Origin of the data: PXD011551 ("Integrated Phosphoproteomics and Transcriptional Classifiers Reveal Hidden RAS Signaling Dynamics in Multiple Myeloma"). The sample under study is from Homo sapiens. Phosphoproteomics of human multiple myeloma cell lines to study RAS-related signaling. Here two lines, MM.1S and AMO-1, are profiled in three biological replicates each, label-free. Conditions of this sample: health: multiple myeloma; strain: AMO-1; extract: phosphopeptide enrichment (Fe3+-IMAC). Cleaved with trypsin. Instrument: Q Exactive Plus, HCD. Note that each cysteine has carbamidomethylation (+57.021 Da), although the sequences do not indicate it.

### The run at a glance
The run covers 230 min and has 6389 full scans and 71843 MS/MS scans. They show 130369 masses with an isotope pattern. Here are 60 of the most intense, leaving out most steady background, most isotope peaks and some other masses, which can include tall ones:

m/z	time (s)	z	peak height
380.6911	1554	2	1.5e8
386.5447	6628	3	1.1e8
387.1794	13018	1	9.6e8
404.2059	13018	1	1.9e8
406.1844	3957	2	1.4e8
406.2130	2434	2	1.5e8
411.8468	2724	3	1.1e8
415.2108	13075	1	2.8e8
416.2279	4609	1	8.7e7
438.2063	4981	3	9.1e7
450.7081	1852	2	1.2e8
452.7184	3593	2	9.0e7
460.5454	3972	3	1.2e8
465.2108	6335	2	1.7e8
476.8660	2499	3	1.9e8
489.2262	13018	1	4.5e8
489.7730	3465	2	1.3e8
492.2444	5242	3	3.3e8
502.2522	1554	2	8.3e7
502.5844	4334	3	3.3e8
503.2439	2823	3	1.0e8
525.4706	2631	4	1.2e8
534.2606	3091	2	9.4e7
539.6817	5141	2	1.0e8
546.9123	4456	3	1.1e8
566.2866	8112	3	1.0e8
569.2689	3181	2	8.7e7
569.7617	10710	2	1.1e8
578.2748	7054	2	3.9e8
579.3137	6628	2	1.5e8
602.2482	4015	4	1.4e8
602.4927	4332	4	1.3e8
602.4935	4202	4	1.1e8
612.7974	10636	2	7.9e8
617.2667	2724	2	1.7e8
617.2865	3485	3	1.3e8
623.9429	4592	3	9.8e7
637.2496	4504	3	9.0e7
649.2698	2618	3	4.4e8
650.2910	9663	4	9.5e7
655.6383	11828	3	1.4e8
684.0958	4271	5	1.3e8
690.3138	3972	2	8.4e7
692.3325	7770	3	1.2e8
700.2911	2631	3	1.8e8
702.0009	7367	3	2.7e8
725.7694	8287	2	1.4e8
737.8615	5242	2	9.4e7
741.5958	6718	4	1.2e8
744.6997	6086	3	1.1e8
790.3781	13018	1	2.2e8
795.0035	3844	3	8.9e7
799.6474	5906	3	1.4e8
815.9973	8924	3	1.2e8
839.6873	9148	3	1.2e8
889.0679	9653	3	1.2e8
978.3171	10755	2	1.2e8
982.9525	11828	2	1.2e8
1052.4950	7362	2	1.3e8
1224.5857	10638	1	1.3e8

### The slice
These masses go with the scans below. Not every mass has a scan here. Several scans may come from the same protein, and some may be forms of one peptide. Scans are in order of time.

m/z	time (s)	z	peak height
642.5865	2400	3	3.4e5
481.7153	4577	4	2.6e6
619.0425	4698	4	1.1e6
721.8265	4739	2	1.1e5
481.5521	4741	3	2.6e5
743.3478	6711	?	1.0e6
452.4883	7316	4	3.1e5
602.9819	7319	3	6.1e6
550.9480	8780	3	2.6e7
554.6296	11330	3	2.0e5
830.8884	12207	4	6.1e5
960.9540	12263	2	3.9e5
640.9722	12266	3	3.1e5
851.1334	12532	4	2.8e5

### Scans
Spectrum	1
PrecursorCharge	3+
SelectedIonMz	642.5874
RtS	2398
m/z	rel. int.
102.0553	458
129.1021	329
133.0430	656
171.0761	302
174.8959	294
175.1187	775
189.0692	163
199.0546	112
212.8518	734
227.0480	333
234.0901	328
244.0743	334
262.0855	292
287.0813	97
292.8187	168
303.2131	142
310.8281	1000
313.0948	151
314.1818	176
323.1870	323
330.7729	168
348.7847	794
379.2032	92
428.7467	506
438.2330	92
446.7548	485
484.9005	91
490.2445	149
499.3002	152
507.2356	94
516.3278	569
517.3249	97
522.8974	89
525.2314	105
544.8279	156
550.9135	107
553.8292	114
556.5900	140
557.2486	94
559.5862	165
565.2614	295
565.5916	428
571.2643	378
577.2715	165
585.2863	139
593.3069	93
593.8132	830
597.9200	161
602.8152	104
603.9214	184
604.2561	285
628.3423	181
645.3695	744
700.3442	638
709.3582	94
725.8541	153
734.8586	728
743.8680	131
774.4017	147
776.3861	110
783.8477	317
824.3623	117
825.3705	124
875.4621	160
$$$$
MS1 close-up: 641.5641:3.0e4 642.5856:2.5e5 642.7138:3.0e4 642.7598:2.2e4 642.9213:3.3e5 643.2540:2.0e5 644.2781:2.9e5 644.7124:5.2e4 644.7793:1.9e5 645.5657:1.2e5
Sequences that fit:
  CTS(+79.97)PRSS(+79.97)DTEENVKR - 55%
  CTS(+79.97)PRS(+79.97)SDTEENVKR - 40%
From: Myc proto-oncogene protein (MYC, P01106)
Assignments (best match):
mz,ion
175.1187,y1
645.3695,y5
133.0430,a1
700.3442,y12-H3PO4^2
516.3278,y4
102.0553,Imm-E
244.0743,b2-H2O
234.0901,a2
323.1870,y5^2
783.8477,y13-H3PO4^2
262.0855,b2
628.3423,y5-NH3
314.1818,y5-H2O^2
875.4621,y7
499.3002,y4-NH3
774.4017,y6
303.2131,y2
438.2330,y7^2

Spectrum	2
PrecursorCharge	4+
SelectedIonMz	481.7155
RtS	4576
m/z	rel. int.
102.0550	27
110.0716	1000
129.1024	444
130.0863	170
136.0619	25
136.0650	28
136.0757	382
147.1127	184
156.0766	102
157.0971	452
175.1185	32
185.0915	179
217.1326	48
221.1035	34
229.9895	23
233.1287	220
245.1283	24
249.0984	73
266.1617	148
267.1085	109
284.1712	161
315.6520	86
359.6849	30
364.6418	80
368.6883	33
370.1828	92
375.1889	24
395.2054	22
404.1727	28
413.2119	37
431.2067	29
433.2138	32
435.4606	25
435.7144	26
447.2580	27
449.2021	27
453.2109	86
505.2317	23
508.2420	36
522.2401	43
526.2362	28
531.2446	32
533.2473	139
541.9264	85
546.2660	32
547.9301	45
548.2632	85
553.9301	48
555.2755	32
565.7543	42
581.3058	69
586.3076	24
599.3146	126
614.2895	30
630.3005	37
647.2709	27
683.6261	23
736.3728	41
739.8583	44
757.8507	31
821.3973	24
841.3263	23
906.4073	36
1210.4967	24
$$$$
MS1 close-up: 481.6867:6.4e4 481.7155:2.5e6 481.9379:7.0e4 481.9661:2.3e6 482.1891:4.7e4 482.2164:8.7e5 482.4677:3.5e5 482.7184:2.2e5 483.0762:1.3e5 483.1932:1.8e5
Sequences that fit:
  SPYGS(+79.97)RSPFEHSVEHK - 70%
  SPYGSRS(+79.97)PFEHSVEHK - 30%
From: Chromodomain-helicase-DNA-binding protein 1 (CHD1, O14646)
Assignments (best match):
mz,ion
110.0716,Imm-H
157.0971,a2
129.1024,y1-H2O
136.0757,Imm-Y
147.1127,y1
185.0915,b2
130.0863,y1-NH3
284.1712,y2
266.1617,y2-H2O
599.3146,y5
267.1085,internal-EH
315.6520,b6-H3PO4^2
453.2109,internal-EHSV
364.6418,b6^2
249.0984,internal-EH-H2O
581.3058,y5-H2O
217.1326,internal-PF-CO
739.8583,y13-H3PO4^2
736.3728,y6
413.2119,y3
630.3005,b6-H3PO4
368.6883,y6^2
433.2138,y7^2
555.2755,y9^2
546.2660,y9-H2O^2
359.6849,y6-H2O^2
614.2895,b11-H3PO4^2
526.2362,y13^3
102.0550,Imm-E
245.1283,internal-PF
821.3973,y14-H3PO4^2
395.2054,y3-H2O

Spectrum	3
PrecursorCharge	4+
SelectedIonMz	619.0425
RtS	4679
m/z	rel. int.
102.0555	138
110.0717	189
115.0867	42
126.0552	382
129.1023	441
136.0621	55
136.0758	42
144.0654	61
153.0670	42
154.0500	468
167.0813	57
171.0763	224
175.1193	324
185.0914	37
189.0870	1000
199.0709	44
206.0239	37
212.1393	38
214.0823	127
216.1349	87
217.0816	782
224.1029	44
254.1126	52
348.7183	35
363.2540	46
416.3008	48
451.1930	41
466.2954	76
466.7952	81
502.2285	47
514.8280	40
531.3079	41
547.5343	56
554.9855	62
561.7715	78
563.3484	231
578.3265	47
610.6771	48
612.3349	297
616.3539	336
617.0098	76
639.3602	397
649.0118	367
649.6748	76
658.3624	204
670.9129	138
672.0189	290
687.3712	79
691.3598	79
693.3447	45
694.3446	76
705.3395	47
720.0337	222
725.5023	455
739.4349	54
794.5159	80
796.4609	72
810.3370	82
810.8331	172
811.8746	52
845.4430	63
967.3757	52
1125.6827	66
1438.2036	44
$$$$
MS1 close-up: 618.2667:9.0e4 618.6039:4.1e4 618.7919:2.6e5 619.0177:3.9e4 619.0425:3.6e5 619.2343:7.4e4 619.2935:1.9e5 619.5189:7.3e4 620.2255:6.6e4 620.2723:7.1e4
Sequences that fit:
  SESGS(+79.97)PSAGGHSKPPHS(+79.97)PLVLKR selected as M+1 - 75%
  SESGSPS(+79.97)AGGHSKPPHS(+79.97)PLVLKR selected as M+1 - 10%
  SES(+79.97)GSPSAGGHSKPPHS(+79.97)PLVLKR selected as M+1 - 10%
From: Myc proto-oncogene protein (MYC, P01106)
Assignments (best match):
mz,ion
189.0870,a2
217.0816,b2
725.5023,y6
649.0118,y18^3
175.1193,y1
612.3349,y10^2
563.3484,y10-H3PO4^2
110.0717,Imm-H
102.0555,Imm-E
670.9129,y12-H3PO4^2
216.1349,internal-SK
466.7952,y8-H3PO4^2 isotope
794.5159,y7-H3PO4
466.2954,y8-H3PO4^2
796.4609,y15-H3PO4^2
1125.6827,y10-H3PO4
845.4430,y15^2
167.0813,internal-PS-H2O
739.4349,y13-H3PO4^2
416.3008,y3
363.2540,y6^2
199.0709,b2-H2O
514.8280,y9-H3PO4^2
185.0914,internal-PS

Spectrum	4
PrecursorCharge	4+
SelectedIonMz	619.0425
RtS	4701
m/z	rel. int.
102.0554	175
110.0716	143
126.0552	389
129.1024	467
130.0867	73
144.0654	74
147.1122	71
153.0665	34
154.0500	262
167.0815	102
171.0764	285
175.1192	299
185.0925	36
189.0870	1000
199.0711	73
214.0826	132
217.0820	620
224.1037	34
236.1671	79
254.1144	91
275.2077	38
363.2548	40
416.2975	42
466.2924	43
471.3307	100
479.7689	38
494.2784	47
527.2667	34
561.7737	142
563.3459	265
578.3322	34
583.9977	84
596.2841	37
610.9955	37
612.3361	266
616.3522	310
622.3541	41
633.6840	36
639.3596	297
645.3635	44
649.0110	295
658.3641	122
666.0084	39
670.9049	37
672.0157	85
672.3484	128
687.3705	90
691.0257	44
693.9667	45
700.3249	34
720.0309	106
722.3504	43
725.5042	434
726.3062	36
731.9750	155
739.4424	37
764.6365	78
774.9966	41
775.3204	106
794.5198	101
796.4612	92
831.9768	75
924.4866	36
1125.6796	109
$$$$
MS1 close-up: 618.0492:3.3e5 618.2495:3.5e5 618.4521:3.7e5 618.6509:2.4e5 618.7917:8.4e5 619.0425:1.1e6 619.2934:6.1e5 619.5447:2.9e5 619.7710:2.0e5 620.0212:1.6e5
Sequences that fit:
  SESGS(+79.97)PSAGGHSKPPHS(+79.97)PLVLKR selected as M+1 - 85%
  SES(+79.97)GSPSAGGHSKPPHS(+79.97)PLVLKR selected as M+1 - 10%
From: Myc proto-oncogene protein (MYC, P01106)
Assignments (best match):
mz,ion
189.0870,a2
217.0820,b2
725.5042,y6
175.1192,y1
649.0110,y18^3
612.3361,y10^2
563.3459,y10-H3PO4^2
102.0554,Imm-E
110.0716,Imm-H
1125.6796,y10-H3PO4
167.0815,internal-PS-H2O
794.5198,y7-H3PO4
796.4612,y15-H3PO4^2
831.9768,y16-H3PO4^2
199.0711,b2-H2O
466.2924,y8-H3PO4^2
416.2975,y3
363.2548,y6^2
739.4424,y13-H3PO4^2
185.0925,internal-PS
924.4866,y17^2

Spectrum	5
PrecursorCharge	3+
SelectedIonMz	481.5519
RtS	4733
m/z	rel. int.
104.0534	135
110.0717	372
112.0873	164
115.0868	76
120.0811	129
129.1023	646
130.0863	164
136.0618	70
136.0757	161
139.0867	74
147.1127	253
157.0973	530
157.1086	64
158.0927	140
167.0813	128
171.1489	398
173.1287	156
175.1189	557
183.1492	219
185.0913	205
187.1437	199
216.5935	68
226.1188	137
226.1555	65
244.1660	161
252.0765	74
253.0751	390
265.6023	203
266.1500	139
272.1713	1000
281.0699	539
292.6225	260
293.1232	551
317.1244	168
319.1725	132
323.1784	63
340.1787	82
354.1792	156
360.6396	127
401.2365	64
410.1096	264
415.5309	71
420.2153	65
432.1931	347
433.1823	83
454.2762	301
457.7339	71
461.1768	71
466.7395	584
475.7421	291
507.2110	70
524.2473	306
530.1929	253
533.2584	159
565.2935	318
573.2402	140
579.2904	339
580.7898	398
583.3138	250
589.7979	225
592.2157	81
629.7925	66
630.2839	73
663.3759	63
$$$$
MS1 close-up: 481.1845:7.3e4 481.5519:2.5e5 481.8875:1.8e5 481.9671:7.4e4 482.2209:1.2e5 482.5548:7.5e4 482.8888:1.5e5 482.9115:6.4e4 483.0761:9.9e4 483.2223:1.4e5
Sequences that fit:
  SPLDQRS(+79.97)PYGSR - 95%
  S(+79.97)PLDQRSPYGSR - 5%
From: Chromodomain-helicase-DNA-binding protein 1 (CHD1, O14646)
Assignments (best match):
mz,ion
466.7395,y8-H3PO4^2
175.1189,y1
157.0973,a2
580.7898,y10-H3PO4^2
579.2904,y5
524.2473,y9-H3PO4^2
185.0913,b2
112.0873,Imm-R-NH3
136.0757,Imm-Y
158.0927,y1-NH3
573.2402,y9^2
319.1725,y3
167.0813,b2-H2O
340.1787,b6-H2O^2
507.2110,y8-NH3^2
157.1086,y1-H2O

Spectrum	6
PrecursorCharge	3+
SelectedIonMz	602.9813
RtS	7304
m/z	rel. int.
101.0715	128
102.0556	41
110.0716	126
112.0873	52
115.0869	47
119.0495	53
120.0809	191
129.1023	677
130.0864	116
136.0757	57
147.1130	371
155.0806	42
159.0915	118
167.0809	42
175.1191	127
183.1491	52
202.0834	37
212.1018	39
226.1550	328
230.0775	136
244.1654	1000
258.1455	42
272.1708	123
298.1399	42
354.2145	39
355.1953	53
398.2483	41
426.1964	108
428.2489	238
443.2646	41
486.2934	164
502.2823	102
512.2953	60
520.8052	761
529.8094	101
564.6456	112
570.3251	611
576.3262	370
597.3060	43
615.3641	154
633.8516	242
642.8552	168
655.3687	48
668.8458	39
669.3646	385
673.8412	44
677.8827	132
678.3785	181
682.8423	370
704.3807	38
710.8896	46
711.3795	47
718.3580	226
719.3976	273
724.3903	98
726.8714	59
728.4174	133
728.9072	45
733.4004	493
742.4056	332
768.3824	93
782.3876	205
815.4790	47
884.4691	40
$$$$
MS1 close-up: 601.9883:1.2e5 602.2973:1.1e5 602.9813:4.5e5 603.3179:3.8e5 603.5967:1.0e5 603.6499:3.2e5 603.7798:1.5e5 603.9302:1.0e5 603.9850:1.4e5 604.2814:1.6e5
Sequences that fit:
  RTMLLLSRS(+79.97)PEAQPK - 99%
From: Double-stranded RNA-specific adenosine deaminase (ADAR, P55265)
Assignments:
mz,ion
244.1654,y2
520.8052,b9-H3PO4^2
129.1023,y1-H2O
570.3251,precursor-H3PO4^3
733.4004,b13-H3PO4^2
669.3646,y6
147.1130,y1
682.8423,b11^2
226.1550,y2-H2O
633.8516,b11-H3PO4^2
718.3580,b12^2
782.3876,b13^2
486.2934,b8^2
615.3641,b5
101.0715,Imm-Q
130.0864,y1-NH3
426.1964,internal-PEAQ
502.2823,b4
355.1953,y3-NH3
112.0873,Imm-R-NH3
815.4790,b7
673.8412,b11-H2O^2
597.3060,precursor-NH3^3
298.1399,internal-PEA
102.0556,Imm-E
443.2646,y4
354.2145,y3-H2O

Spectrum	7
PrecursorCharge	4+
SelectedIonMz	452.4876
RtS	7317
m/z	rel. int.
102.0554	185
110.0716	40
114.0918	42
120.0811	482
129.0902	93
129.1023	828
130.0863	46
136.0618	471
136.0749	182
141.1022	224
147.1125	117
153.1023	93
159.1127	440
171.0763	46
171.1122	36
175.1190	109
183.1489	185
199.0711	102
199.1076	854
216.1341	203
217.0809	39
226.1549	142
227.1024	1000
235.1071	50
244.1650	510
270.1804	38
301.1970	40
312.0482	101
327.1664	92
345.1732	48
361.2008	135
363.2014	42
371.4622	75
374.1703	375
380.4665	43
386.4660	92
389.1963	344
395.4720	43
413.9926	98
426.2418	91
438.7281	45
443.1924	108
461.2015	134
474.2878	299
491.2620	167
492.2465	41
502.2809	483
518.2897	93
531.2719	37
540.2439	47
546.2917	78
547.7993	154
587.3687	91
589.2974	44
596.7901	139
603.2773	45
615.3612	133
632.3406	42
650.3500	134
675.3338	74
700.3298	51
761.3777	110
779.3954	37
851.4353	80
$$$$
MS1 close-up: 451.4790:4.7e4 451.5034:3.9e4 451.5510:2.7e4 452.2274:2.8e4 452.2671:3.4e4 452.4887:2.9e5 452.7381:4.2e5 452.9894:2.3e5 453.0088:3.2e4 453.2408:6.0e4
Same neutral mass as scan 6, in a different charge state and at about the same time. Shared peaks include scan 6's b4, b5, y1 and y2.
Sequences that fit:
  RTMLLLSRS(+79.97)PEAQPK - 75%
  RTMLLLS(+79.97)RSPEAQPK - 10%
From: Double-stranded RNA-specific adenosine deaminase (ADAR, P55265)
Assignments (best match):
mz,ion
129.1023,y1-H2O
244.1650,y2
502.2809,b4
389.1963,b3
474.2878,a4
102.0554,Imm-E
491.2620,y9-H3PO4^2
547.7993,y10-H3PO4^2
226.1549,y2-H2O
596.7901,y10^2
361.2008,a3
615.3612,b5
147.1125,y1
426.2418,y4-NH3
587.3687,a5
540.2439,y9^2
130.0863,y1-NH3

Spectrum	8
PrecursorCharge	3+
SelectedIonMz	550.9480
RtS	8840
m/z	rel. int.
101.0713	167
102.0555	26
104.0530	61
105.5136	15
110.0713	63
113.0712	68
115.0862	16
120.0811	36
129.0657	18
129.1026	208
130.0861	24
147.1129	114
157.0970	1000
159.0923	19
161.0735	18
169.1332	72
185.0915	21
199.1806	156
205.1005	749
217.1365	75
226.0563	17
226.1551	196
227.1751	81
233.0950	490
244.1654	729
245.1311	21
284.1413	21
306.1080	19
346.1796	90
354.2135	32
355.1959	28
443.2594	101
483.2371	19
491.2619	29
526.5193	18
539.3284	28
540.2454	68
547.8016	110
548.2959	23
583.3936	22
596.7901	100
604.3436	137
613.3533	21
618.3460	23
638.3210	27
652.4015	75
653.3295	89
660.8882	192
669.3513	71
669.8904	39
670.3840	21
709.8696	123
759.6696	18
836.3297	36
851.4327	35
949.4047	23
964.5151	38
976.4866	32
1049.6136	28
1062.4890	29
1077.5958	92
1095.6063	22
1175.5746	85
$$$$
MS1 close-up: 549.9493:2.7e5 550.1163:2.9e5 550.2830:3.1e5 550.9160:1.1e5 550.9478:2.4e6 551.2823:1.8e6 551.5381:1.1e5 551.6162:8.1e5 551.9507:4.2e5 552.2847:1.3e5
Against scan 6, the neutral mass is about 156.10 Da lighter. Shared peaks include that scan's y1, y2, y4 and y6. Moved by the same mass: that scan's b4 to 346.1796 (b3 here).
Sequences that fit:
  TMLLLSRS(+79.97)PEAQPK - 75%
  TMLLLS(+79.97)RSPEAQPK - 20%
From: Double-stranded RNA-specific adenosine deaminase (ADAR, P55265)
Assignments (best match):
mz,ion
205.1005,a2
244.1654,y2
233.0950,b2
129.1026,y1-H2O
226.1551,y2-H2O
660.8882,y12-H3PO4^2
101.0713,Imm-Q
199.1806,internal-LL-CO
604.3436,y11-H3PO4^2
709.8696,y12^2
147.1129,y1
547.8016,y10-H3PO4^2
443.2594,y4
596.7901,y10^2
346.1796,b3
653.3295,y11^2
227.1751,internal-LL
217.1365,internal-ML-CO
669.3513,y6
540.2454,y9^2
104.0530,Imm-M
354.2135,y3-H2O
491.2619,y9-H3PO4^2
1062.4890,b9-NH3
355.1959,y3-NH3
102.0555,Imm-E
130.0861,y1-NH3
245.1311,internal-ML
483.2371,b8-NH3^2

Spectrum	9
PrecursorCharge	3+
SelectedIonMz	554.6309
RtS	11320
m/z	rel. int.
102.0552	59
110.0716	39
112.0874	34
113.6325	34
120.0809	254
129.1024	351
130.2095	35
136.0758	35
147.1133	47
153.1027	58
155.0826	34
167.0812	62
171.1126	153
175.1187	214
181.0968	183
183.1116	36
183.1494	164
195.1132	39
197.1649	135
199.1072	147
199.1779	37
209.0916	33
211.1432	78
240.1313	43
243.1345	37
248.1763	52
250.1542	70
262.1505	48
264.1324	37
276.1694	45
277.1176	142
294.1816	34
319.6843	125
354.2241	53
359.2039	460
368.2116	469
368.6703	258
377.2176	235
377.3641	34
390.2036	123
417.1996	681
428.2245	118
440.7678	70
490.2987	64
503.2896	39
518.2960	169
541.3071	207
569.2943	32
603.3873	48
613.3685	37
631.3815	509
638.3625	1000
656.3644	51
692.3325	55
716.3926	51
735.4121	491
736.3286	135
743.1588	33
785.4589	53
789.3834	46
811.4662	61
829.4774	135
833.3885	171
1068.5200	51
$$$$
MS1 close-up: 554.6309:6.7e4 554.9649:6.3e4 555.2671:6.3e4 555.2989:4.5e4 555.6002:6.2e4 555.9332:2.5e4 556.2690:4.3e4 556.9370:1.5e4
Sequences that fit:
  KFELLPTPPLS(+79.97)PSR - 90%
From: Myc proto-oncogene protein (MYC, P01106) (or a close relative)
Assignments:
mz,ion
638.3625,y6-H3PO4
417.1996,y7^2
631.3815,b5
735.4121,y7-H3PO4
368.2116,y7-H3PO4^2
359.2039,y3
368.6703,y6^2
120.0809,Imm-F
377.2176,a3
175.1187,y1
541.3071,y5-H3PO4
181.0968,internal-PT-H2O
833.3885,y7
518.2960,b4
183.1494,internal-LP-CO
171.1126,internal-PT-CO
199.1072,internal-PT
277.1176,internal-FE
736.3286,y6
829.4774,b7
319.6843,y6-H3PO4^2
390.2036,internal-FEL
428.2245,y4-H3PO4
211.1432,internal-LP
490.2987,a4
811.4662,b7-H2O
102.0552,Imm-E
248.1763,a2
262.1505,y2
603.3873,a5
276.1694,b2
195.1132,internal-PP
503.2896,b9-H2O^2
613.3685,b5-H2O
243.1345,internal-EL
112.0874,Imm-R-NH3

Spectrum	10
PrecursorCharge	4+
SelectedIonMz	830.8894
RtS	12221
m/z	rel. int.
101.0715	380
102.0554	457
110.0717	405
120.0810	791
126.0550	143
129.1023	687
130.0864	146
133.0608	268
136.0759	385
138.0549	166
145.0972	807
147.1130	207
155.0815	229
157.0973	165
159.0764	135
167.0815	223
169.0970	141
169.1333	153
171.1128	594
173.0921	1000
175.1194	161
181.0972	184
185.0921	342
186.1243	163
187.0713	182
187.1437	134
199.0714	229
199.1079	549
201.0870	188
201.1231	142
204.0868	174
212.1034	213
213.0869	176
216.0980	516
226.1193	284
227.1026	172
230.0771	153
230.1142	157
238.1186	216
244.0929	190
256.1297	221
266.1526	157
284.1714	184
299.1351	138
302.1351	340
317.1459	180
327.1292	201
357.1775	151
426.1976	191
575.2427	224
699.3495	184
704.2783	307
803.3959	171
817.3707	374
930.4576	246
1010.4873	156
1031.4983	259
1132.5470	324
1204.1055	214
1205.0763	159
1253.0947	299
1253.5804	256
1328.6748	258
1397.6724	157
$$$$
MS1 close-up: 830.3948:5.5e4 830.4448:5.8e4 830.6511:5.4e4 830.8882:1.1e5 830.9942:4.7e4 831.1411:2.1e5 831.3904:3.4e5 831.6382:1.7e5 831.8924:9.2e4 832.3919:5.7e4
Sequences that fit:
  TAESQTPTPSATSFFSGKS(+79.97)PVTTLLECMHK - 85%
From: Double-stranded RNA-specific adenosine deaminase (ADAR, P55265)
Assignments:
mz,ion
173.0921,b2
145.0972,a2
120.0810,Imm-F
129.1023,y1-H2O
171.1128,internal-TP-CO
199.1079,internal-TP
216.0980,internal-SQ
102.0554,Imm-E
110.0717,Imm-H
101.0715,Imm-Q
817.3707,y6
185.0921,internal-PS
302.1351,b3
1132.5470,y9
704.2783,y5
1253.0947,y22^2
1031.4983,y8
1328.6748,y11
930.4576,y7
155.0815,b2-H2O
575.2427,y4
167.0815,internal-PS-H2O
256.1297,internal-PSA
238.1186,internal-PSA-H2O
1204.1055,y22-H3PO4^2
212.1034,internal-QT-H2O
147.1130,y1
201.0870,internal-AE
699.3495,y12-H3PO4^2
181.0972,internal-TP-H2O
284.1714,y2
317.1459,internal-SQT
157.0973,internal-PS-CO
186.1243,internal-GK
230.1142,internal-QT
357.1775,internal-TPSA
130.0864,y1-NH3
201.1231,internal-VT
299.1351,internal-SQT-H2O
159.0764,internal-SA

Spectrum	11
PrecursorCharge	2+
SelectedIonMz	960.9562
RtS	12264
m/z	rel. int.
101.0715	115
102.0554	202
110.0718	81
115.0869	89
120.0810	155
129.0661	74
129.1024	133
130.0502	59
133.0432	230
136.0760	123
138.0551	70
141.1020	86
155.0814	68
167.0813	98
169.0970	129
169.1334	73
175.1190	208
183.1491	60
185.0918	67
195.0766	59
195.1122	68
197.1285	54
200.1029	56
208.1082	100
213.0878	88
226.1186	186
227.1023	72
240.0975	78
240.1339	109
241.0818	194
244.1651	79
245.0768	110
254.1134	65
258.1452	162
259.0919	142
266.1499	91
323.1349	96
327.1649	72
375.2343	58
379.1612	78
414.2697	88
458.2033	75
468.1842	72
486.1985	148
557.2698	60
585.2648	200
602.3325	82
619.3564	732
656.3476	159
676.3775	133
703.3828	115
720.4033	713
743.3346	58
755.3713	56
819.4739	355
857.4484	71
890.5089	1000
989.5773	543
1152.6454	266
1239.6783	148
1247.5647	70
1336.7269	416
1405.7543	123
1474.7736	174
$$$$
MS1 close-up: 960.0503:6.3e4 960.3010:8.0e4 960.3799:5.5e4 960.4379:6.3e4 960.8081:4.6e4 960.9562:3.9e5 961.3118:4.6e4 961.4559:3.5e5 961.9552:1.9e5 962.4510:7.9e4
Sequences that fit:
  SGLCS(+79.97)PSYVAVTPFSLR - 90%
From: Myc proto-oncogene protein (MYC, P01106)
Assignments:
mz,ion
890.5089,y8
619.3564,y5
720.4033,y6
989.5773,y9
1336.7269,y12
819.4739,y7
1152.6454,y10
133.0432,Imm-C(cam)
175.1190,y1
258.1452,b3
120.0810,Imm-F
1239.6783,y11
1405.7543,y13-H3PO4
136.0760,Imm-Y
703.3828,y6-NH3
240.1339,b3-H2O
167.0813,internal-PS-H2O
602.3325,y5-NH3
185.0918,internal-PS
375.2343,y3

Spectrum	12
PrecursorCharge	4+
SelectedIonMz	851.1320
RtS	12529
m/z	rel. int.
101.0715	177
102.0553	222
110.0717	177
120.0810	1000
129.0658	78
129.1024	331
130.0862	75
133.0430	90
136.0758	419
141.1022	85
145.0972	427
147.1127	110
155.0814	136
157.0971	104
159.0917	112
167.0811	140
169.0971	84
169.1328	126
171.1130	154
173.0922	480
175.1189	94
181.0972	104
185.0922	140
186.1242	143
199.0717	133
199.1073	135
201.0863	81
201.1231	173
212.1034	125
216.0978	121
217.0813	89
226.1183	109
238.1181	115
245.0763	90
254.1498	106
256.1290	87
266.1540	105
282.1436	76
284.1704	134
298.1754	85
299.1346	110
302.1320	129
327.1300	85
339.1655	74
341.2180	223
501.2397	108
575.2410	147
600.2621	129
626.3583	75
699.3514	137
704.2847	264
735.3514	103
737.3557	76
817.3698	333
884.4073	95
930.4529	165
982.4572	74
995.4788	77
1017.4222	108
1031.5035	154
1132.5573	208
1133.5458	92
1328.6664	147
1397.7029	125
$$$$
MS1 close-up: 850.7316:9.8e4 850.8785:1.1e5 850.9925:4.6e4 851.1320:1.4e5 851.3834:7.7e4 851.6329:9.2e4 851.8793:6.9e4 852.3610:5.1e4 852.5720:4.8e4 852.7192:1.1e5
Sequences that fit:
  TAESQT(+79.97)PTPSATSFFSGKS(+79.97)PVTTLLECMHK selected as M+1 - 40%
  TAESQTPT(+79.97)PSATSFFSGKS(+79.97)PVTTLLECMHK selected as M+1 - 15%
  TAESQTPTPSATS(+79.97)FFSGKS(+79.97)PVTTLLECMHK selected as M+1 - 15%
  TAES(+79.97)QTPTPSATSFFSGKS(+79.97)PVTTLLECMHK selected as M+1 - 10%
From: Double-stranded RNA-specific adenosine deaminase (ADAR, P55265), if the peptide is right
Assignments (best match):
mz,ion
120.0810,Imm-F
173.0922,b2
145.0972,a2
817.3698,y6
129.1024,y1-H2O
704.2847,y5
102.0553,Imm-E
1132.5573,y9
101.0715,Imm-Q
110.0717,Imm-H
201.1231,internal-VT
930.4529,y7
171.1130,internal-PT-CO
1031.5035,y8
575.2410,y4
1328.6664,y11
186.1242,internal-GK
167.0811,internal-PS-H2O
185.0922,internal-PS
699.3514,y12-H3PO4^2
155.0814,b2-H2O
199.1073,internal-PT
284.1704,y2
199.0717,internal-ES-H2O
302.1320,b3
600.2621,b6-H3PO4
1397.7029,y12-H3PO4
216.0978,internal-SQ
238.1181,internal-PSA-H2O
147.1127,y1
157.0971,internal-PS-CO
181.0972,internal-PT-H2O
884.4073,y15^2
133.0430,Imm-C(cam)
217.0813,internal-ES
256.1290,internal-PSA
298.1754,internal-PVT
201.0863,internal-AE
130.0862,y1-NH3
982.4572,b10-H3PO4

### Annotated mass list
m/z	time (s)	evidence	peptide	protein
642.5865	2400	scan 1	CTS(+79.97)PRSS(+79.97)DTEENVKR (site uncertain)	MYC
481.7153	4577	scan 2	SPYGS(+79.97)RSPFEHSVEHK (site uncertain)	CHD1
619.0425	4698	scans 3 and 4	SESGS(+79.97)PSAGGHSKPPHS(+79.97)PLVLKR selected as M+1 (site uncertain)	MYC
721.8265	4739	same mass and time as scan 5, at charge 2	SPLDQRS(+79.97)PYGSR (site uncertain)	CHD1
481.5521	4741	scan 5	SPLDQRS(+79.97)PYGSR (site uncertain)	CHD1
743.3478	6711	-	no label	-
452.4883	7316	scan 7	RTMLLLSRS(+79.97)PEAQPK (site uncertain)	ADAR
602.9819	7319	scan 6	RTMLLLSRS(+79.97)PEAQPK	ADAR
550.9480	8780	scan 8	TMLLLSRS(+79.97)PEAQPK (site uncertain)	ADAR
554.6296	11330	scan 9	KFELLPTPPLS(+79.97)PSR	MYC (or a close relative)
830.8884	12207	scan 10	TAESQTPTPSATSFFSGKS(+79.97)PVTTLLECMHK	ADAR
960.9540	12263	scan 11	SGLCS(+79.97)PSYVAVTPFSLR	MYC
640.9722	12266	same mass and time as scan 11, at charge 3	SGLCS(+79.97)PSYVAVTPFSLR	MYC
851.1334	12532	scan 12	TAESQT(+79.97)PTPSATSFFSGKS(+79.97)PVTTLLECMHK selected as M+1 (only a guess)	ADAR, if the peptide is right

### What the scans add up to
- Scans 1, 3, 4, 9 and 11: 4 peptides of Myc proto-oncogene protein (MYC, P01106). These scans cover residues 67-80, 82-98, 292-314 and 357-371 of its 454 residues. 1 of the peptides could also come from a close relative.
- Scans 2 and 5: 2 peptides of Chromodomain-helicase-DNA-binding protein 1 (CHD1, O14646). These scans cover residues 1677-1698 of its 1710 residues.
- Scans 6, 7, 8 and 10: 3 peptides of Double-stranded RNA-specific adenosine deaminase (ADAR, P55265). These scans cover residues 596-625 and 817-831 of its 1226 residues. Scan 12 may belong here too.